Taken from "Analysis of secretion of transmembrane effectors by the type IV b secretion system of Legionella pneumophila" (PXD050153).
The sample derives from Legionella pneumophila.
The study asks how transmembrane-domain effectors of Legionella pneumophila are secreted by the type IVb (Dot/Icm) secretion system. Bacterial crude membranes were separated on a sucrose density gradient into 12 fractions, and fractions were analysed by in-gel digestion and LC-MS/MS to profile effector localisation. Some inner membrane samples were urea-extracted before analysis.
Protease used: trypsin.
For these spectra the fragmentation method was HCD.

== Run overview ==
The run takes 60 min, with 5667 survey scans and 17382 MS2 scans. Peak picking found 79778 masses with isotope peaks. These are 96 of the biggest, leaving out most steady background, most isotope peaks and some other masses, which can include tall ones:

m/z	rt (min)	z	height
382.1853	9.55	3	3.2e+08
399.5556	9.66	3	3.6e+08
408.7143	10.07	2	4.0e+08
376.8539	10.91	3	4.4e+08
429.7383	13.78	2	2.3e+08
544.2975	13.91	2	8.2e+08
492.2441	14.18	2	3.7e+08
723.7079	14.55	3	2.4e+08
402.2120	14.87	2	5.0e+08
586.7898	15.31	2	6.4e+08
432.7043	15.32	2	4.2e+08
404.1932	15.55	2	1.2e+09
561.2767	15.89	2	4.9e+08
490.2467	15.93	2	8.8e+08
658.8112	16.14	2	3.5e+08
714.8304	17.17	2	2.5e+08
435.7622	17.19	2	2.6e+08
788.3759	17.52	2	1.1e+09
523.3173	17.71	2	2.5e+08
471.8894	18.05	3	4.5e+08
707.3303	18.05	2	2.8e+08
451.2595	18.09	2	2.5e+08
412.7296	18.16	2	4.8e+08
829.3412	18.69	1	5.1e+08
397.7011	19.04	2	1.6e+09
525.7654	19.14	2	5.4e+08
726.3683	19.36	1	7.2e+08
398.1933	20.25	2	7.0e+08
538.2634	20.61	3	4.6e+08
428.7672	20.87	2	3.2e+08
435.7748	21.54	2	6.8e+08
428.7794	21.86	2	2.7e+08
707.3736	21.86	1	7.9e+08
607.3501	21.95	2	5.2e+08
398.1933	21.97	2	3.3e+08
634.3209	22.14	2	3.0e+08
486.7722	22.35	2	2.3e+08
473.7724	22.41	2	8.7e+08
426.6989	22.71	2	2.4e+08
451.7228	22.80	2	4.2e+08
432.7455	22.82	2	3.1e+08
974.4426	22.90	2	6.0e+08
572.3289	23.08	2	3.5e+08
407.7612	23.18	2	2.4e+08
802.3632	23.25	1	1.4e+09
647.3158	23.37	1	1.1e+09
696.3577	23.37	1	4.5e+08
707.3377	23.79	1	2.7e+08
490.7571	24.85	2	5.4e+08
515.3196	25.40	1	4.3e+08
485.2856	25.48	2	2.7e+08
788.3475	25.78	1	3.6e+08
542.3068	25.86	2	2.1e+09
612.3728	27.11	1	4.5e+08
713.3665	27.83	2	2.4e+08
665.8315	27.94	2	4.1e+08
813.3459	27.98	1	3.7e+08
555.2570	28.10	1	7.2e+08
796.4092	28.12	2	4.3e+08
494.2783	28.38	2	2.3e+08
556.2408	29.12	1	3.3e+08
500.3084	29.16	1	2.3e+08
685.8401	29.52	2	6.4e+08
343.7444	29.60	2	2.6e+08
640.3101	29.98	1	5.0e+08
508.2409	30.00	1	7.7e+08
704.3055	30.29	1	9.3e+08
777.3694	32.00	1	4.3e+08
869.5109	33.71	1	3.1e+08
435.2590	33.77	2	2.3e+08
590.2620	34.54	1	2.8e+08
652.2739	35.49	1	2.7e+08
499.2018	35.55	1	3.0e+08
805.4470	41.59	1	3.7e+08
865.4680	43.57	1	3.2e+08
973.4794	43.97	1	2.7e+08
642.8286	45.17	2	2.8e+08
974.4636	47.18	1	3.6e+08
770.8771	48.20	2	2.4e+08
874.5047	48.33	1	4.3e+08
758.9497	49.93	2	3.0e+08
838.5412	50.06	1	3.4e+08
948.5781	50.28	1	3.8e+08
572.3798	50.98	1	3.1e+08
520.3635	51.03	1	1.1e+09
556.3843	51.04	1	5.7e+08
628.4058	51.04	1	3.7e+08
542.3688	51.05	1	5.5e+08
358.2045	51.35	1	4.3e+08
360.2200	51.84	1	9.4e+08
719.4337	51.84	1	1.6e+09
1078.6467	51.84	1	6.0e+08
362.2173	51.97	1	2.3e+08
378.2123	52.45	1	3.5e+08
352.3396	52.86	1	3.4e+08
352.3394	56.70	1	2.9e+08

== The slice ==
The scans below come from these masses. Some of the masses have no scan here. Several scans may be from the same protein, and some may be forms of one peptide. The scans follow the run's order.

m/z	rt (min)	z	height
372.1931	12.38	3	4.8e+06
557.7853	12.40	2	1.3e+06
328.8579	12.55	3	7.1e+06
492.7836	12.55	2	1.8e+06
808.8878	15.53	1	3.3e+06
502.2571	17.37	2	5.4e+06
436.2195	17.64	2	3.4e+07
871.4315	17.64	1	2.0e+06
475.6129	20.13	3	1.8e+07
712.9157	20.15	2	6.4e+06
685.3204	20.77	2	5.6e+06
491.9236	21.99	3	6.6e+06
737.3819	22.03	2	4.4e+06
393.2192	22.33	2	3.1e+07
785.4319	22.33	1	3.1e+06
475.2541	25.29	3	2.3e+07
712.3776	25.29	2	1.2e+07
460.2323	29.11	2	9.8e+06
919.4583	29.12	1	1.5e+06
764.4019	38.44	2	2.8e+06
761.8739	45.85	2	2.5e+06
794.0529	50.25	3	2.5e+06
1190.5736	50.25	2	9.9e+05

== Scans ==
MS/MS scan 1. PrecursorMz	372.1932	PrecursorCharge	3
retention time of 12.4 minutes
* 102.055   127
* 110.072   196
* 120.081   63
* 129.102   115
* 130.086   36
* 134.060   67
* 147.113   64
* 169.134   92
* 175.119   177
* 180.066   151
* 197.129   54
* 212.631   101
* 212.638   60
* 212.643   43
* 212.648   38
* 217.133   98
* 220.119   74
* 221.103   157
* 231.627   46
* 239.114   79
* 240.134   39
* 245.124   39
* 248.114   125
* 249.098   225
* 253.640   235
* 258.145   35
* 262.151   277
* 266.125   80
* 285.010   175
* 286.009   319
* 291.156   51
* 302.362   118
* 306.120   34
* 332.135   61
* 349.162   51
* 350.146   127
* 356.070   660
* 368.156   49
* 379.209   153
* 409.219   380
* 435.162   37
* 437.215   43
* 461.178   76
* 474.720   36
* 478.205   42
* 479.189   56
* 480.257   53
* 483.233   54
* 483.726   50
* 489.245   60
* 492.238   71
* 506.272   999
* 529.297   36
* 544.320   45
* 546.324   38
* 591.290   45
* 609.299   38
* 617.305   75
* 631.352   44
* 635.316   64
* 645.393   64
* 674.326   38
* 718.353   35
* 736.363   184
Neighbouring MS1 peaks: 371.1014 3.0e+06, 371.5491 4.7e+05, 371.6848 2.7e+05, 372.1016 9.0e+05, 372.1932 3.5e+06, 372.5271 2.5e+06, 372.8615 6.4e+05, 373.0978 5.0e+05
Potential peptides:
  IQHTEPFSR: 0.99
Labelled peaks:
* 102.055   127 imm. E
* 110.072   196 imm. H
* 120.081   63 imm. F
* 129.102   115 ?
* 130.086   36 ?
* 134.060   67 ?
* 147.113   64 ?
* 169.134   92 ?
* 175.119   177 y1
* 180.066   151 ?
* 197.129   54 ?
* 212.631   101 ?
* 212.638   60 ?
* 212.643   43 ?
* 212.648   38 ?
* 217.133   98 ?
* 220.119   74 ?
* 221.103   157 internal HT-18
* 231.627   46 b4-18(2+)
* 239.114   79 internal HT
* 240.134   39 ?
* 245.124   39 y2-17
* 248.114   125 ?
* 249.098   225 ?
* 253.640   235 y4(2+)
* 258.145   35 ?
* 262.151   277 y2
* 266.125   80 internal QH
* 285.010   175 ?
* 286.009   319 ?
* 291.156   51 ?
* 302.362   118 ?
* 306.120   34 ?
* 332.135   61 ?
* 349.162   51 ?
* 350.146   127 internal HTE-18
* 356.070   660 ?
* 368.156   49 internal HTE
* 379.209   153 b3
* 409.219   380 y3
* 435.162   37 ?
* 437.215   43 y7(2+)
* 461.178   76 ?
* 474.720   36 ?
* 478.205   42 ?
* 479.189   56 ?
* 480.257   53 b4
* 483.233   54 ?
* 483.726   50 ?
* 489.245   60 y4-17
* 492.238   71 y8-18(2+)
* 506.272   999 y4
* 529.297   36 ?
* 544.320   45 ?
* 546.324   38 ?
* 591.290   45 b5-18
* 609.299   38 b5
* 617.305   75 y5-18
* 631.352   44 ?
* 635.316   64 y5
* 645.393   64 ?
* 674.326   38 ?
* 718.353   35 y6-18
* 736.363   184 y6

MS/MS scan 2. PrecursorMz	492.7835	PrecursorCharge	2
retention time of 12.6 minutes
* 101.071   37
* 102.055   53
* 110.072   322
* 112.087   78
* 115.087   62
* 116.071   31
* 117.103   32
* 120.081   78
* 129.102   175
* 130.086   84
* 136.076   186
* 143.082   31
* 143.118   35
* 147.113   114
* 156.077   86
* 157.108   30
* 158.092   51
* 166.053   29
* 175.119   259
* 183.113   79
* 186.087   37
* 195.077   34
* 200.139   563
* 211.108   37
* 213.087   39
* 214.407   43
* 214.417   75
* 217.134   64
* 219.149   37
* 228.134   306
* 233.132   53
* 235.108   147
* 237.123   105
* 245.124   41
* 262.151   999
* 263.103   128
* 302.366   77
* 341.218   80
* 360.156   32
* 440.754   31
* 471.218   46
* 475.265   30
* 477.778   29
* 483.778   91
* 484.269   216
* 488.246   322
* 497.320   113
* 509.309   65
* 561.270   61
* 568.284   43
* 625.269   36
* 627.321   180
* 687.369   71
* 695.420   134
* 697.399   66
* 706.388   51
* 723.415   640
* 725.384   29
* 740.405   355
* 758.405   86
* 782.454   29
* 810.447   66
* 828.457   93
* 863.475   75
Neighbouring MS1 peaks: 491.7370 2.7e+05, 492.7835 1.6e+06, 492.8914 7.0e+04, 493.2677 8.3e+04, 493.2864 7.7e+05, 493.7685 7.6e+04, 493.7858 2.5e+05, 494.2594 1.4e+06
Potential peptides:
  NLLRPESR: 0.98
Labelled peaks:
* 101.071   37 ?
* 102.055   53 imm. E
* 110.072   322 ?
* 112.087   78 imm. R-17
* 115.087   62 ?
* 116.071   31 ?
* 117.103   32 ?
* 120.081   78 ?
* 129.102   175 ?
* 130.086   84 ?
* 136.076   186 ?
* 143.082   31 ?
* 143.118   35 ?
* 147.113   114 ?
* 156.077   86 ?
* 157.108   30 y1-18
* 158.092   51 y1-17
* 166.053   29 ?
* 175.119   259 y1
* 183.113   79 ?
* 186.087   37 ?
* 195.077   34 ?
* 200.139   563 a2
* 211.108   37 b2-17
* 213.087   39 ?
* 214.407   43 ?
* 214.417   75 ?
* 217.134   64 ?
* 219.149   37 ?
* 228.134   306 b2
* 233.132   53 ?
* 235.108   147 ?
* 237.123   105 ?
* 245.124   41 y2-17
* 262.151   999 y2
* 263.103   128 ?
* 302.366   77 ?
* 341.218   80 b3
* 360.156   32 ?
* 440.754   31 ?
* 471.218   46 y4-17
* 475.265   30 ?
* 477.778   29 ?
* 483.778   91 p-18(2+)
* 484.269   216 p-17(2+)
* 488.246   322 y4
* 497.320   113 b4
* 509.309   65 ?
* 561.270   61 ?
* 568.284   43 ?
* 625.269   36 ?
* 627.321   180 y5-17
* 687.369   71 ?
* 695.420   134 a6
* 697.399   66 ?
* 706.388   51 b6-17
* 723.415   640 b6
* 725.384   29 ?
* 740.405   355 y6-17
* 758.405   86 ?
* 782.454   29 a7
* 810.447   66 b7
* 828.457   93 ?
* 863.475   75 ?

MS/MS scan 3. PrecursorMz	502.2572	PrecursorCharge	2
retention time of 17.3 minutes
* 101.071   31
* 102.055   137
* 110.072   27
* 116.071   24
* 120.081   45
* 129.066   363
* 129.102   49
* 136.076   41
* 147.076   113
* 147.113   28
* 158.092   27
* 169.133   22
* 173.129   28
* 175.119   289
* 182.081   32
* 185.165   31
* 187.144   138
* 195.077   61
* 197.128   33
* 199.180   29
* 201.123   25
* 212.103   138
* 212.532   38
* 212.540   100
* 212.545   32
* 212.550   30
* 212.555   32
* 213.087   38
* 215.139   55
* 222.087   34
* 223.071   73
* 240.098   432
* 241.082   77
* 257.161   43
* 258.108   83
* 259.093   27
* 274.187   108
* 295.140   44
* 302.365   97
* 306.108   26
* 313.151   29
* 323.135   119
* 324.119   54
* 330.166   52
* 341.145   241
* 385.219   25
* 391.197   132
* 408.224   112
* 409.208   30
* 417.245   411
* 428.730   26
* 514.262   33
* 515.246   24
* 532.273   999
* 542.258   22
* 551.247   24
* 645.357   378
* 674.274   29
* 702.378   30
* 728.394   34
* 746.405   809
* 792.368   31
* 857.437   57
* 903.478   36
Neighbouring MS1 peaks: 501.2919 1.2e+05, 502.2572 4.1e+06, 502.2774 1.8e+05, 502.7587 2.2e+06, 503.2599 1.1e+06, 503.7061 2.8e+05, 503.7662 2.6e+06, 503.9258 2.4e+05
Potential peptides:
  EQTLDE[Methyl]VR: 0.90
Labelled peaks:
* 101.071   31 imm. Q
* 102.055   137 a1
* 110.072   27 ?
* 116.071   24 ?
* 120.081   45 ?
* 129.066   363 ?
* 129.102   49 ?
* 136.076   41 ?
* 147.076   113 ?
* 147.113   28 ?
* 158.092   27 y1-17
* 169.133   22 ?
* 173.129   28 ?
* 175.119   289 y1
* 182.081   32 ?
* 185.165   31 ?
* 187.144   138 internal TL-28
* 195.077   61 ?
* 197.128   33 internal TL-18
* 199.180   29 ?
* 201.123   25 ?
* 212.103   138 ?
* 212.532   38 ?
* 212.540   100 ?
* 212.545   32 ?
* 212.550   30 ?
* 212.555   32 ?
* 213.087   38 ?
* 215.139   55 internal TL
* 222.087   34 ?
* 223.071   73 ?
* 240.098   432 b2-18
* 241.082   77 b2-17
* 257.161   43 y2-17
* 258.108   83 b2
* 259.093   27 internal DE[Methyl]
* 274.187   108 y2
* 295.140   44 ?
* 302.365   97 ?
* 306.108   26 ?
* 313.151   29 ?
* 323.135   119 ?
* 324.119   54 ?
* 330.166   52 internal TLD
* 341.145   241 b3-18
* 385.219   25 ?
* 391.197   132 ?
* 408.224   112 ?
* 409.208   30 ?
* 417.245   411 y3
* 428.730   26 y7-18(2+)
* 514.262   33 y4-18
* 515.246   24 y4-17
* 532.273   999 y4
* 542.258   22 ?
* 551.247   24 ?
* 645.357   378 y5
* 674.274   29 ?
* 702.378   30 ?
* 728.394   34 y6-18
* 746.405   809 y6
* 792.368   31 ?
* 857.437   57 y7-17
* 903.478   36 ?

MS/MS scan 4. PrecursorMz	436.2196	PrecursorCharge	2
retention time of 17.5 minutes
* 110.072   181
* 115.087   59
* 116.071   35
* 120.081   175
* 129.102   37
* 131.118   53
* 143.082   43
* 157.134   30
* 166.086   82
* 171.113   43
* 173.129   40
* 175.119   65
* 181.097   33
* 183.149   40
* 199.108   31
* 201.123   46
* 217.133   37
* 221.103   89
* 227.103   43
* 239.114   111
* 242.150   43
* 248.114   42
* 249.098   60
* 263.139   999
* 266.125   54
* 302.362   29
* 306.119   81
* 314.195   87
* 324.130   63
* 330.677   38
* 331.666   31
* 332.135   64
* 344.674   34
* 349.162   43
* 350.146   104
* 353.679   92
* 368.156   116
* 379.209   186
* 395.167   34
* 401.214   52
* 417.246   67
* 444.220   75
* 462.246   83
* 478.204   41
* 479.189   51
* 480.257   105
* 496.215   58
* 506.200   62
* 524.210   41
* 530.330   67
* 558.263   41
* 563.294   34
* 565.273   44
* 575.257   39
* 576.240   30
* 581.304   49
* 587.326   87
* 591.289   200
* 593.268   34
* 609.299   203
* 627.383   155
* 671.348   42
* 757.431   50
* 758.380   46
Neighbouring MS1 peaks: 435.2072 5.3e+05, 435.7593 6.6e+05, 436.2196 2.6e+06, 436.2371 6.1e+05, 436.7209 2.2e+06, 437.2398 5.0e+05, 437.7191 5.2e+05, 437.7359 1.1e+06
Against scan 1, this peptide measures about 243.13 Da lighter. Shared peaks include scan 1's b3, b4 and b5. Shifted by that mass: that scan's y3 to 166.09 (y1 here), y4 to 263.14 (y2 here).
Potential peptides:
  IQHTEPF: 0.95
Labelled peaks:
* 110.072   181 imm. H
* 115.087   59 ?
* 116.071   35 ?
* 120.081   175 imm. F
* 129.102   37 ?
* 131.118   53 ?
* 143.082   43 ?
* 157.134   30 ?
* 166.086   82 y1
* 171.113   43 ?
* 173.129   40 ?
* 175.119   65 ?
* 181.097   33 ?
* 183.149   40 ?
* 199.108   31 internal EP-28
* 201.123   46 ?
* 217.133   37 ?
* 221.103   89 internal HT-18
* 227.103   43 internal EP
* 239.114   111 internal HT
* 242.150   43 b2
* 248.114   42 ?
* 249.098   60 ?
* 263.139   999 y2
* 266.125   54 internal QH
* 302.362   29 ?
* 306.119   81 ?
* 314.195   87 ?
* 324.130   63 ?
* 330.677   38 ?
* 331.666   31 ?
* 332.135   64 ?
* 344.674   34 b6-18(2+)
* 349.162   43 ?
* 350.146   104 internal HTE-18
* 353.679   92 b6(2+)
* 368.156   116 internal HTE
* 379.209   186 b3
* 395.167   34 ?
* 401.214   52 ?
* 417.246   67 ?
* 444.220   75 ?
* 462.246   83 b4-18
* 478.204   41 ?
* 479.189   51 ?
* 480.257   105 b4
* 496.215   58 internal QHTE
* 506.200   62 ?
* 524.210   41 ?
* 530.330   67 ?
* 558.263   41 ?
* 563.294   34 ?
* 565.273   44 ?
* 575.257   39 ?
* 576.240   30 ?
* 581.304   49 a5
* 587.326   87 ?
* 591.289   200 b5-18
* 593.268   34 ?
* 609.299   203 b5
* 627.383   155 ?
* 671.348   42 ?
* 757.431   50 ?
* 758.380   46 ?

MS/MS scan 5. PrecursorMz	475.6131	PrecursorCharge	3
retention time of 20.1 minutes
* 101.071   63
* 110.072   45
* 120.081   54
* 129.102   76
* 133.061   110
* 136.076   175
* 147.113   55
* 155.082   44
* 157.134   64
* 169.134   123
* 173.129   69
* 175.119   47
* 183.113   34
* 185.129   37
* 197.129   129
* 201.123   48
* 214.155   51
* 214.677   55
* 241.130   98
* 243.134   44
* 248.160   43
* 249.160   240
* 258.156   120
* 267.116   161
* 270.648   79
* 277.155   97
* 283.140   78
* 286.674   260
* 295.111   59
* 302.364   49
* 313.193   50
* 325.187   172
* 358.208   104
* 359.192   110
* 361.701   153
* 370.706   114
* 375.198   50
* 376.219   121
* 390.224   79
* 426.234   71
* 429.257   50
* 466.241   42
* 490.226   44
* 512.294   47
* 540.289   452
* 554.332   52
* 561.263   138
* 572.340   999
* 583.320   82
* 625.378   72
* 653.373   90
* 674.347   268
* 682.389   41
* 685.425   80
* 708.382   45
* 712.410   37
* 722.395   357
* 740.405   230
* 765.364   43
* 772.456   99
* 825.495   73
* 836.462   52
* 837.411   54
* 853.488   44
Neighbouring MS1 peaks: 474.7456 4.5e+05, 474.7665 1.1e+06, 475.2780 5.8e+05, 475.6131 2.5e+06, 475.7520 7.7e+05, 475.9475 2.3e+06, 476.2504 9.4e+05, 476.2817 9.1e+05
Potential peptides:
  TRPGQISIPVQTK: 0.99
Labelled peaks:
* 101.071   63 imm. Q
* 110.072   45 ?
* 120.081   54 ?
* 129.102   76 y1-18
* 133.061   110 ?
* 136.076   175 ?
* 147.113   55 y1
* 155.082   44 internal PG
* 157.134   64 ?
* 169.134   123 internal PV-28
* 173.129   69 internal IS-28
* 175.119   47 ?
* 183.113   34 internal IS-18
* 185.129   37 ?
* 197.129   129 internal PV
* 201.123   48 internal IS
* 214.155   51 ?
* 214.677   55 ?
* 241.130   98 b2-17
* 243.134   44 ?
* 248.160   43 y2
* 249.160   240 ?
* 258.156   120 b2
* 267.116   161 ?
* 270.648   79 b5(2+)
* 277.155   97 ?
* 283.140   78 internal PGQ
* 286.674   260 y5(2+)
* 295.111   59 ?
* 302.364   49 ?
* 313.193   50 ?
* 325.187   172 internal PVQ
* 358.208   104 y3-18
* 359.192   110 y3-17
* 361.701   153 b7-18(2+)
* 370.706   114 b7(2+)
* 375.198   50 ?
* 376.219   121 y3
* 390.224   79 ?
* 426.234   71 internal PVQT
* 429.257   50 ?
* 466.241   42 ?
* 490.226   44 ?
* 512.294   47 a5
* 540.289   452 b5
* 554.332   52 y5-18
* 561.263   138 ?
* 572.340   999 y5
* 583.320   82 ?
* 625.378   72 a6
* 653.373   90 b6
* 674.347   268 ?
* 682.389   41 ?
* 685.425   80 y6
* 708.382   45 ?
* 712.410   37 a7
* 722.395   357 b7-18
* 740.405   230 b7
* 765.364   43 ?
* 772.456   99 y7
* 825.495   73 a8
* 836.462   52 b8-17
* 837.411   54 ?
* 853.488   44 b8

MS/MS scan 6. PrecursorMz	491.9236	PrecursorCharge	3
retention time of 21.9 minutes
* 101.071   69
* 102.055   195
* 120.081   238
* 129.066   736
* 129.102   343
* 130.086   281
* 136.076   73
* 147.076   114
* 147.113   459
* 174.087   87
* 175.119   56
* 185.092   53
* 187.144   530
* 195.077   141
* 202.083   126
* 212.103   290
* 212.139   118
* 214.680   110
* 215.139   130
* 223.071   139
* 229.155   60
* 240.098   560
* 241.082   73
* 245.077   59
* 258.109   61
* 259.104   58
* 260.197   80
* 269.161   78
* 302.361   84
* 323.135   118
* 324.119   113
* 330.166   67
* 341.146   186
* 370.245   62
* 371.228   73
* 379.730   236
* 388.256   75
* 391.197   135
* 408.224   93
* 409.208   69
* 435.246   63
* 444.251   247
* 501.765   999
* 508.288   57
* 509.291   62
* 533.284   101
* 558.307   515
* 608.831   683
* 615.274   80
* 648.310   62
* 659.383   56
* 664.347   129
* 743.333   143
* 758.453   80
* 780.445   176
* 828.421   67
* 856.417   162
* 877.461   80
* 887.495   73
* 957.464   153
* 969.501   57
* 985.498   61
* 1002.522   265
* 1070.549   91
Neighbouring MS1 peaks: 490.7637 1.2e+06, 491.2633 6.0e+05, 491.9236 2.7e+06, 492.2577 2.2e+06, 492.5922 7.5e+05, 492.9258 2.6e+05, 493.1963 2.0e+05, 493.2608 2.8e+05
Against scan 3, this peptide measures about 470.25 Da heavier. Shared peaks include that scan's b2. Moved by the same mass: scan 3's y3 to 887.50 (y7 here), y4 to 1002.52 (y8 here).
Potential peptides:
  EQTLDEVRDQIK: 0.99
Labelled peaks:
* 101.071   69 imm. Q
* 102.055   195 a1
* 120.081   238 ?
* 129.066   736 ?
* 129.102   343 y1-18
* 130.086   281 y1-17
* 136.076   73 ?
* 147.076   114 ?
* 147.113   459 y1
* 174.087   87 ?
* 175.119   56 ?
* 185.092   53 ?
* 187.144   530 internal TL-28
* 195.077   141 ?
* 202.083   126 ?
* 212.103   290 ?
* 212.139   118 ?
* 214.680   110 ?
* 215.139   130 internal TL
* 223.071   139 ?
* 229.155   60 ?
* 240.098   560 b2-18
* 241.082   73 b2-17
* 245.077   59 internal DE
* 258.109   61 b2
* 259.104   58 ?
* 260.197   80 y2
* 269.161   78 ?
* 302.361   84 ?
* 323.135   118 ?
* 324.119   113 ?
* 330.166   67 internal TLD
* 341.146   186 b3-18
* 370.245   62 y3-18
* 371.228   73 y3-17
* 379.730   236 y6(2+)
* 388.256   75 y3
* 391.197   135 ?
* 408.224   93 ?
* 409.208   69 ?
* 435.246   63 y7-18(2+)
* 444.251   247 y7(2+)
* 501.765   999 y8(2+)
* 508.288   57 ?
* 509.291   62 ?
* 533.284   101 ?
* 558.307   515 y9(2+)
* 608.831   683 y10(2+)
* 615.274   80 ?
* 648.310   62 ?
* 659.383   56 y5
* 664.347   129 y11-17(2+)
* 743.333   143 ?
* 758.453   80 y6
* 780.445   176 ?
* 828.421   67 ?
* 856.417   162 ?
* 877.461   80 ?
* 887.495   73 y7
* 957.464   153 ?
* 969.501   57 ?
* 985.498   61 y8-17
* 1002.522   265 y8
* 1070.549   91 ?

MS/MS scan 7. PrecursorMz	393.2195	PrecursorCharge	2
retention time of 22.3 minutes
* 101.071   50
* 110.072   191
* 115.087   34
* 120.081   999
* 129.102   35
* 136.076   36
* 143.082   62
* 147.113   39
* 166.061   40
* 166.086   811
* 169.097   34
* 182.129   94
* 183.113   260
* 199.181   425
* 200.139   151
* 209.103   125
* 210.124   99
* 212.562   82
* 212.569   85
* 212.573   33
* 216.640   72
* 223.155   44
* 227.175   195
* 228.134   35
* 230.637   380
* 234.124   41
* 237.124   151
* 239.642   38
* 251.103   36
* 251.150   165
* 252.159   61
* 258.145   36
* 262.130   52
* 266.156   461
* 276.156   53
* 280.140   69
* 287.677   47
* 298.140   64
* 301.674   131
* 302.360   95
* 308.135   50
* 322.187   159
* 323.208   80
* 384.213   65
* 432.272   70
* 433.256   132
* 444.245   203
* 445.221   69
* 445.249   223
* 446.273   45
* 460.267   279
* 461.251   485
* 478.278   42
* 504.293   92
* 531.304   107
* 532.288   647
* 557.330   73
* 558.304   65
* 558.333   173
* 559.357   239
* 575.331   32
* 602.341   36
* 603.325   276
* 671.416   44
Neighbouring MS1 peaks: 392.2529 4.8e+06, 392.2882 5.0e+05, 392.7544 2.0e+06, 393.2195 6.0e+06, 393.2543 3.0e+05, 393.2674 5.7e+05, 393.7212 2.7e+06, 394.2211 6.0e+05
Potential peptides:
  QVIHAAF: 0.95
Labelled peaks:
* 101.071   50 a1
* 110.072   191 imm. H
* 115.087   34 internal AA-28
* 120.081   999 imm. F
* 129.102   35 ?
* 136.076   36 ?
* 143.082   62 internal AA
* 147.113   39 ?
* 166.061   40 ?
* 166.086   811 y1
* 169.097   34 ?
* 182.129   94 ?
* 183.113   260 ?
* 199.181   425 ?
* 200.139   151 a2
* 209.103   125 internal HA
* 210.124   99 b2-18
* 212.562   82 ?
* 212.569   85 ?
* 212.573   33 ?
* 216.640   72 ?
* 223.155   44 internal IH-28
* 227.175   195 ?
* 228.134   35 b2
* 230.637   380 b4-18(2+)
* 234.124   41 ?
* 237.124   151 y2
* 239.642   38 b4(2+)
* 251.103   36 ?
* 251.150   165 internal IH
* 252.159   61 ?
* 258.145   36 ?
* 262.130   52 ?
* 266.156   461 b5-18(2+)
* 276.156   53 ?
* 280.140   69 internal HAA
* 287.677   47 ?
* 298.140   64 ?
* 301.674   131 b6-18(2+)
* 302.360   95 ?
* 308.135   50 ?
* 322.187   159 internal IHA
* 323.208   80 b3-18
* 384.213   65 p-18(2+)
* 432.272   70 ?
* 433.256   132 ?
* 444.245   203 ?
* 445.221   69 y4
* 445.249   223 ?
* 446.273   45 ?
* 460.267   279 b4-18
* 461.251   485 b4-17
* 478.278   42 b4
* 504.293   92 ?
* 531.304   107 b5-18
* 532.288   647 b5-17
* 557.330   73 ?
* 558.304   65 y5
* 558.333   173 ?
* 559.357   239 ?
* 575.331   32 ?
* 602.341   36 b6-18
* 603.325   276 b6-17
* 671.416   44 ?

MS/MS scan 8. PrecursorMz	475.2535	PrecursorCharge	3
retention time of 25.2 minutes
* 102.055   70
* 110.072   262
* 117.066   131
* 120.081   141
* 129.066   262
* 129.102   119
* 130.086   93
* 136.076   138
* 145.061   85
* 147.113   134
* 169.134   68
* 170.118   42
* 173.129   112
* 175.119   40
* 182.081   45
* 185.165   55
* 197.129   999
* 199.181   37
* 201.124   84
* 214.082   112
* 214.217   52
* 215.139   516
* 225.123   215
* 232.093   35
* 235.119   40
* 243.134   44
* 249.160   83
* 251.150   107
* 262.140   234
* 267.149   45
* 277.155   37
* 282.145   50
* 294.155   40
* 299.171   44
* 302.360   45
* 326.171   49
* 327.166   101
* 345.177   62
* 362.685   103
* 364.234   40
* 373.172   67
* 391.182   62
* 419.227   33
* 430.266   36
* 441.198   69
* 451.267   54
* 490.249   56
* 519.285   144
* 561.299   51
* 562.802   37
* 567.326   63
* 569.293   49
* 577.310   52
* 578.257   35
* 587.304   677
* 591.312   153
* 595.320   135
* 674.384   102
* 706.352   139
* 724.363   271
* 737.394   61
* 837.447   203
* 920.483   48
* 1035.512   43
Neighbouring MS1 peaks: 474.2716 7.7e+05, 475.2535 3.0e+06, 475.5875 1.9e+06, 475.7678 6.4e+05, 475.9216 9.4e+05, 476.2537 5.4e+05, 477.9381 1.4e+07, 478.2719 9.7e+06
Potential peptides:
  EIGSSLLHPVEDK: 0.99
Labelled peaks:
* 102.055   70 a1
* 110.072   262 imm. H
* 117.066   131 internal GS-28
* 120.081   141 ?
* 129.066   262 ?
* 129.102   119 y1-18
* 130.086   93 y1-17
* 136.076   138 ?
* 145.061   85 internal GS
* 147.113   134 y1
* 169.134   68 internal PV-28
* 170.118   42 ?
* 173.129   112 internal SL-28
* 175.119   40 ?
* 182.081   45 ?
* 185.165   55 ?
* 197.129   999 internal PV
* 199.181   37 ?
* 201.124   84 internal SL
* 214.082   112 internal GSS-18
* 214.217   52 ?
* 215.139   516 a2
* 225.123   215 b2-18
* 232.093   35 internal GSS
* 235.119   40 internal HP
* 243.134   44 b2
* 249.160   83 ?
* 251.150   107 internal LH
* 262.140   234 y2
* 267.149   45 ?
* 277.155   37 ?
* 282.145   50 b3-18
* 294.155   40 y5(2+)
* 299.171   44 ?
* 302.360   45 ?
* 326.171   49 internal PVE
* 327.166   101 ?
* 345.177   62 internal IGSS
* 362.685   103 y6(2+)
* 364.234   40 internal LLH
* 373.172   67 y3-18
* 391.182   62 y3
* 419.227   33 b8(2+)
* 430.266   36 ?
* 441.198   69 internal PVED
* 451.267   54 internal SLLH
* 490.249   56 y4
* 519.285   144 y9(2+)
* 561.299   51 ?
* 562.802   37 y10(2+)
* 567.326   63 ?
* 569.293   49 b6-18
* 577.310   52 ?
* 578.257   35 ?
* 587.304   677 b6
* 591.312   153 y11(2+)
* 595.320   135 ?
* 674.384   102 ?
* 706.352   139 y6-18
* 724.363   271 y6
* 737.394   61 ?
* 837.447   203 b8
* 920.483   48 ?
* 1035.512   43 ?

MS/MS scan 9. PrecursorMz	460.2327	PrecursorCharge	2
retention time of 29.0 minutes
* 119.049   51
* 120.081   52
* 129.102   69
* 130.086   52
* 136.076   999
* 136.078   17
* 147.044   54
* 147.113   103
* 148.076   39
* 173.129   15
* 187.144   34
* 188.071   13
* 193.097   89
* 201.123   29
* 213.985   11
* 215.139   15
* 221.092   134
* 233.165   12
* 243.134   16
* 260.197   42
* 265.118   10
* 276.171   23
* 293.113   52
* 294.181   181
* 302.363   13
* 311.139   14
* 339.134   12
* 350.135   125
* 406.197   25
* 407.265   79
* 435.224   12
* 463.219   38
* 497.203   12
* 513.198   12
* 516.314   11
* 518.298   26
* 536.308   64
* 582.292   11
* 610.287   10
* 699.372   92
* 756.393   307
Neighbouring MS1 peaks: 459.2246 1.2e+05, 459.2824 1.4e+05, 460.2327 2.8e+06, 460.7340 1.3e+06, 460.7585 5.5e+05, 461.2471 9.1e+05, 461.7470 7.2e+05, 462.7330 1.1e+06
Potential peptides:
  YGYEIFK: 0.99
Labelled peaks:
* 119.049   51 ?
* 120.081   52 imm. F
* 129.102   69 y1-18
* 130.086   52 y1-17
* 136.076   999 imm. Y
* 136.078   17 ?
* 147.044   54 ?
* 147.113   103 y1
* 148.076   39 ?
* 173.129   15 ?
* 187.144   34 ?
* 188.071   13 ?
* 193.097   89 a2
* 201.123   29 ?
* 213.985   11 ?
* 215.139   15 internal EI-28
* 221.092   134 b2
* 233.165   12 ?
* 243.134   16 internal EI
* 260.197   42 ?
* 265.118   10 internal YE-28
* 276.171   23 y2-18
* 293.113   52 internal YE
* 294.181   181 y2
* 302.363   13 ?
* 311.139   14 ?
* 339.134   12 ?
* 350.135   125 internal GYE
* 406.197   25 internal YEI
* 407.265   79 y3
* 435.224   12 ?
* 463.219   38 internal GYEI
* 497.203   12 ?
* 513.198   12 b4
* 516.314   11 ?
* 518.298   26 y4-18
* 536.308   64 y4
* 582.292   11 ?
* 610.287   10 ?
* 699.372   92 y5
* 756.393   307 y6

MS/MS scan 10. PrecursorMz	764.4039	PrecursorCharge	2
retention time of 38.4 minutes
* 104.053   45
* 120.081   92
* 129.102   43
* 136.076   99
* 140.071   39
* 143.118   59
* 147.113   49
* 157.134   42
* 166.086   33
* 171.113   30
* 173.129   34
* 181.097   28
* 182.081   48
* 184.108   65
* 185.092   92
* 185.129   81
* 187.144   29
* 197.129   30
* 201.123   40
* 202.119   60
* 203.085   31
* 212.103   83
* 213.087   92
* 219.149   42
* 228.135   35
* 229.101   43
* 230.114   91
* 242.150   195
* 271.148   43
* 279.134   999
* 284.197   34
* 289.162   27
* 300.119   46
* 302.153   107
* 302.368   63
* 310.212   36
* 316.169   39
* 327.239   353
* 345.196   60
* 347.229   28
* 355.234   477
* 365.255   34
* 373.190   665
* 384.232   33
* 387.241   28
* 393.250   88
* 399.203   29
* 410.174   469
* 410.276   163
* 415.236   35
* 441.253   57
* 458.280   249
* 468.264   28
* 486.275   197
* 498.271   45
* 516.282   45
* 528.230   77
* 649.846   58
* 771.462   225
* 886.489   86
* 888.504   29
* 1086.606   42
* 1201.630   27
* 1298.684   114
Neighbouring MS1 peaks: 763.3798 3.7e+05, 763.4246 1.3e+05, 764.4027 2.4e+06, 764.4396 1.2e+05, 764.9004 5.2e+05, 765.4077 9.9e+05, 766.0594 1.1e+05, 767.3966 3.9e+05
Potential peptides:
  QTPDSLDPVLDSLK: 0.85
Labelled peaks:
* 104.053   45 ?
* 120.081   92 ?
* 129.102   43 y1-18
* 136.076   99 ?
* 140.071   39 ?
* 143.118   59 ?
* 147.113   49 y1
* 157.134   42 ?
* 166.086   33 ?
* 171.113   30 ?
* 173.129   34 ?
* 181.097   28 ?
* 182.081   48 ?
* 184.108   65 ?
* 185.092   92 ?
* 185.129   81 ?
* 187.144   29 ?
* 197.129   30 ?
* 201.123   40 ?
* 202.119   60 a2
* 203.085   31 ?
* 212.103   83 b2-18
* 213.087   92 b2-17
* 219.149   42 ?
* 228.135   35 ?
* 229.101   43 ?
* 230.114   91 b2
* 242.150   195 ?
* 271.148   43 ?
* 279.134   999 ?
* 284.197   34 ?
* 289.162   27 ?
* 300.119   46 ?
* 302.153   107 ?
* 302.368   63 ?
* 310.212   36 ?
* 316.169   39 ?
* 327.239   353 ?
* 345.196   60 ?
* 347.229   28 y3
* 355.234   477 ?
* 365.255   34 ?
* 373.190   665 ?
* 384.232   33 ?
* 387.241   28 ?
* 393.250   88 ?
* 399.203   29 ?
* 410.174   469 ?
* 410.276   163 ?
* 415.236   35 ?
* 441.253   57 ?
* 458.280   249 ?
* 468.264   28 ?
* 486.275   197 ?
* 498.271   45 ?
* 516.282   45 ?
* 528.230   77 ?
* 649.846   58 y12(2+)
* 771.462   225 y7
* 886.489   86 y8
* 888.504   29 ?
* 1086.606   42 y10
* 1201.630   27 y11
* 1298.684   114 y12

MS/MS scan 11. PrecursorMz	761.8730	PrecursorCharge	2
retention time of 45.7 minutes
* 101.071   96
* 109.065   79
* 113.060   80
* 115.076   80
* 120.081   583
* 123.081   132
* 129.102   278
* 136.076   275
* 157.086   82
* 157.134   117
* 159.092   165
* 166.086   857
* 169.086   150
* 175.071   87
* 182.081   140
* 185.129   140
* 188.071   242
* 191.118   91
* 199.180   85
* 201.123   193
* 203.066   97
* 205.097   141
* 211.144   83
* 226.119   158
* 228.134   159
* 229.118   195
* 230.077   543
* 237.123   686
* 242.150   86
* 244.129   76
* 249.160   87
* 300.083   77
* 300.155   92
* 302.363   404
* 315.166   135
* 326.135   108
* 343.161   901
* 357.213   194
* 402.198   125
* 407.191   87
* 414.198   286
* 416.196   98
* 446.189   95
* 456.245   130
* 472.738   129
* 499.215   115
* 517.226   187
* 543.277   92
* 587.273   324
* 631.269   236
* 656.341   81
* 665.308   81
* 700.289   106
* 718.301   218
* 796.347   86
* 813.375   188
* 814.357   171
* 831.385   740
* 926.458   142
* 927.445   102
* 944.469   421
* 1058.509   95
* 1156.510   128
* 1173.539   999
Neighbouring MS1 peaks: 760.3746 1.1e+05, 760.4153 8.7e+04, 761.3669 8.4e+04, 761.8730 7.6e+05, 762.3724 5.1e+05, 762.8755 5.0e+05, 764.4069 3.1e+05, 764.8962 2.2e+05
Potential peptides:
  DSDKANSLINDLAF: 0.99
Labelled peaks:
* 101.071   96 ?
* 109.065   79 ?
* 113.060   80 ?
* 115.076   80 ?
* 120.081   583 imm. F
* 123.081   132 ?
* 129.102   278 ?
* 136.076   275 ?
* 157.086   82 ?
* 157.134   117 internal LA-28
* 159.092   165 ?
* 166.086   857 y1
* 169.086   150 ?
* 175.071   87 a2
* 182.081   140 ?
* 185.129   140 internal LA
* 188.071   242 ?
* 191.118   91 ?
* 199.180   85 ?
* 201.123   193 internal SL
* 203.066   97 b2
* 205.097   141 ?
* 211.144   83 ?
* 226.119   158 ?
* 228.134   159 internal IN
* 229.118   195 internal DL
* 230.077   543 internal ND
* 237.123   686 y2
* 242.150   86 ?
* 244.129   76 internal DK
* 249.160   87 ?
* 300.083   77 b3-18
* 300.155   92 internal DLA
* 302.363   404 ?
* 315.166   135 internal DKA
* 326.135   108 ?
* 343.161   901 internal IND
* 357.213   194 ?
* 402.198   125 internal SDKA
* 407.191   87 b8-18(2+)
* 414.198   286 internal NDLA
* 416.196   98 b8(2+)
* 446.189   95 b4
* 456.245   130 internal LIND
* 472.738   129 b9(2+)
* 499.215   115 b5-18
* 517.226   187 b5
* 543.277   92 ?
* 587.273   324 b11(2+)
* 631.269   236 b6
* 656.341   81 ?
* 665.308   81 ?
* 700.289   106 b7-18
* 718.301   218 b7
* 796.347   86 ?
* 813.375   188 b8-18
* 814.357   171 b8-17
* 831.385   740 b8
* 926.458   142 b9-18
* 927.445   102 b9-17
* 944.469   421 b9
* 1058.509   95 b10
* 1156.510   128 b11-17
* 1173.539   999 b11

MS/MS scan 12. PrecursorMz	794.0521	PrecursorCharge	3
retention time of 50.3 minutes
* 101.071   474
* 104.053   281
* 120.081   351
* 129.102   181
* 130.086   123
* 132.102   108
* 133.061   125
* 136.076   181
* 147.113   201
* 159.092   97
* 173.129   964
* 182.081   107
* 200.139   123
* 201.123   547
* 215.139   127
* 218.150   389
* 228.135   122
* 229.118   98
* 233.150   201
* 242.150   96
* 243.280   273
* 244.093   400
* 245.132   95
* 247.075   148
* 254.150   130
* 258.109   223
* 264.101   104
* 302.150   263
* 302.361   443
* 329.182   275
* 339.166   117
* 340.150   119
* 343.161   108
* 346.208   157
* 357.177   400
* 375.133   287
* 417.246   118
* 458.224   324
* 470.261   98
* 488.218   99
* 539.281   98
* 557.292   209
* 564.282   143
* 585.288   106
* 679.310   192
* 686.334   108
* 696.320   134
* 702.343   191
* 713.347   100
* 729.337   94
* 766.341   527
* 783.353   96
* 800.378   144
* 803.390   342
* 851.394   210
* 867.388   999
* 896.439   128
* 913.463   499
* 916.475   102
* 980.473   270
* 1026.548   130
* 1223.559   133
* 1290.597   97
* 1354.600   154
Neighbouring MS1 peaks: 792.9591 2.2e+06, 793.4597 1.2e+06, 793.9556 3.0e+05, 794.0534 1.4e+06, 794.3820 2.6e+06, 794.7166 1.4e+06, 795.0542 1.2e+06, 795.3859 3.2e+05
Potential peptides:
  SLQEVENIIMDQLTSDM[Oxidation]AQAK: 0.99
Labelled peaks:
* 101.071   474 imm. Q
* 104.053   281 imm. M
* 120.081   351 ?
* 129.102   181 y1-18
* 130.086   123 y1-17
* 132.102   108 ?
* 133.061   125 ?
* 136.076   181 ?
* 147.113   201 y1
* 159.092   97 ?
* 173.129   964 a2
* 182.081   107 ?
* 200.139   123 y2-18
* 201.123   547 b2
* 215.139   127 internal LT
* 218.150   389 y2
* 228.135   122 internal NI
* 229.118   98 internal EV
* 233.150   201 ?
* 242.150   96 internal LQ
* 243.280   273 ?
* 244.093   400 internal EN
* 245.132   95 internal IM
* 247.075   148 internal MD
* 254.150   130 ?
* 258.109   223 internal QE
* 264.101   104 ?
* 302.150   263 ?
* 302.361   443 ?
* 329.182   275 b3
* 339.166   117 internal QEV-18
* 340.150   119 ?
* 343.161   108 internal VEN
* 346.208   157 y3
* 357.177   400 internal QEV
* 375.133   287 internal MDQ
* 417.246   118 y4
* 458.224   324 b4
* 470.261   98 internal LQEV
* 488.218   99 internal IMDQ
* 539.281   98 b5-18
* 557.292   209 b5
* 564.282   143 y5
* 585.288   106 ?
* 679.310   192 y6
* 686.334   108 b6
* 696.320   134 ?
* 702.343   191 y7-64
* 713.347   100 ?
* 729.337   94 ?
* 766.341   527 y7
* 783.353   96 b7-17
* 800.378   144 b7
* 803.390   342 y8-64
* 851.394   210 ?
* 867.388   999 y8
* 896.439   128 b8-17
* 913.463   499 b8
* 916.475   102 y9-64
* 980.473   270 y9
* 1026.548   130 b9
* 1223.559   133 y11
* 1290.597   97 y12-64
* 1354.600   154 y12

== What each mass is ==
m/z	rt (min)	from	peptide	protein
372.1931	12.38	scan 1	IQHTEPFSR	Periplasmic chaperone PpiD (A0AAN5PJ34)
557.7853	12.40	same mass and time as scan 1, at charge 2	IQHTEPFSR	Periplasmic chaperone PpiD (A0AAN5PJ34)
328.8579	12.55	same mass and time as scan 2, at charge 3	NLLRPESR	Periplasmic chaperone PpiD (A0AAN5PJ34)
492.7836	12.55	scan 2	NLLRPESR	Periplasmic chaperone PpiD (A0AAN5PJ34)
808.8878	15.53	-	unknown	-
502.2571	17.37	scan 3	EQTLDE[Methyl]VR	Periplasmic chaperone PpiD (A0AAN5PJ34)
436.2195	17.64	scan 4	IQHTEPF	Periplasmic chaperone PpiD (A0AAN5PJ34)
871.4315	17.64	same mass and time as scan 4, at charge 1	IQHTEPF	Periplasmic chaperone PpiD (A0AAN5PJ34)
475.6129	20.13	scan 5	TRPGQISIPVQTK	Periplasmic chaperone PpiD (A0AAN5PJ34)
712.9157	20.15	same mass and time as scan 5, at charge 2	TRPGQISIPVQTK	Periplasmic chaperone PpiD (A0AAN5PJ34)
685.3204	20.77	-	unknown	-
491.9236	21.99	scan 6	EQTLDEVRDQIK	Periplasmic chaperone PpiD (A0AAN5PJ34)
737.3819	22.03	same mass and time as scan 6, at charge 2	EQTLDEVRDQIK	Periplasmic chaperone PpiD (A0AAN5PJ34)
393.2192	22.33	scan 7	QVIHAAF	Periplasmic chaperone PpiD (A0AAN5PJ34)
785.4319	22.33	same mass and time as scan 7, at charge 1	QVIHAAF	Periplasmic chaperone PpiD (A0AAN5PJ34)
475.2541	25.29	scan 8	EIGSSLLHPVEDK	Periplasmic chaperone PpiD (A0AAN5PJ34)
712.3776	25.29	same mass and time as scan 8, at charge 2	EIGSSLLHPVEDK	Periplasmic chaperone PpiD (A0AAN5PJ34)
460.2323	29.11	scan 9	YGYEIFK	Periplasmic chaperone PpiD (A0AAN5PJ34)
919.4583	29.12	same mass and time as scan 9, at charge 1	YGYEIFK	Periplasmic chaperone PpiD (A0AAN5PJ34)
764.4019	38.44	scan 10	QTPDSLDPVLDSLK	Periplasmic chaperone PpiD (A0AAN5PJ34)
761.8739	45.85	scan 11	DSDKANSLINDLAF	Periplasmic chaperone PpiD (A0AAN5PJ34)
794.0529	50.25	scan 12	SLQEVENIIMDQLTSDM[Oxidation]AQAK	Periplasmic chaperone PpiD (A0AAN5PJ34)
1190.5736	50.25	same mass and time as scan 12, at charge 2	SLQEVENIIMDQLTSDM[Oxidation]AQAK	Periplasmic chaperone PpiD (A0AAN5PJ34)

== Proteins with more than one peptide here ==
- Scans 1, 2, 3, 4, 5, 6, 7, 8, 9, 10, 11 and 12: 12 peptides of Periplasmic chaperone PpiD (JBJ86_07665, A0AAN5PJ34). These scans cover residues 341-360, 371-391, 405-418, 421-429, 441-447, 481-492, 506-518 and 540-561 of its 624 residues.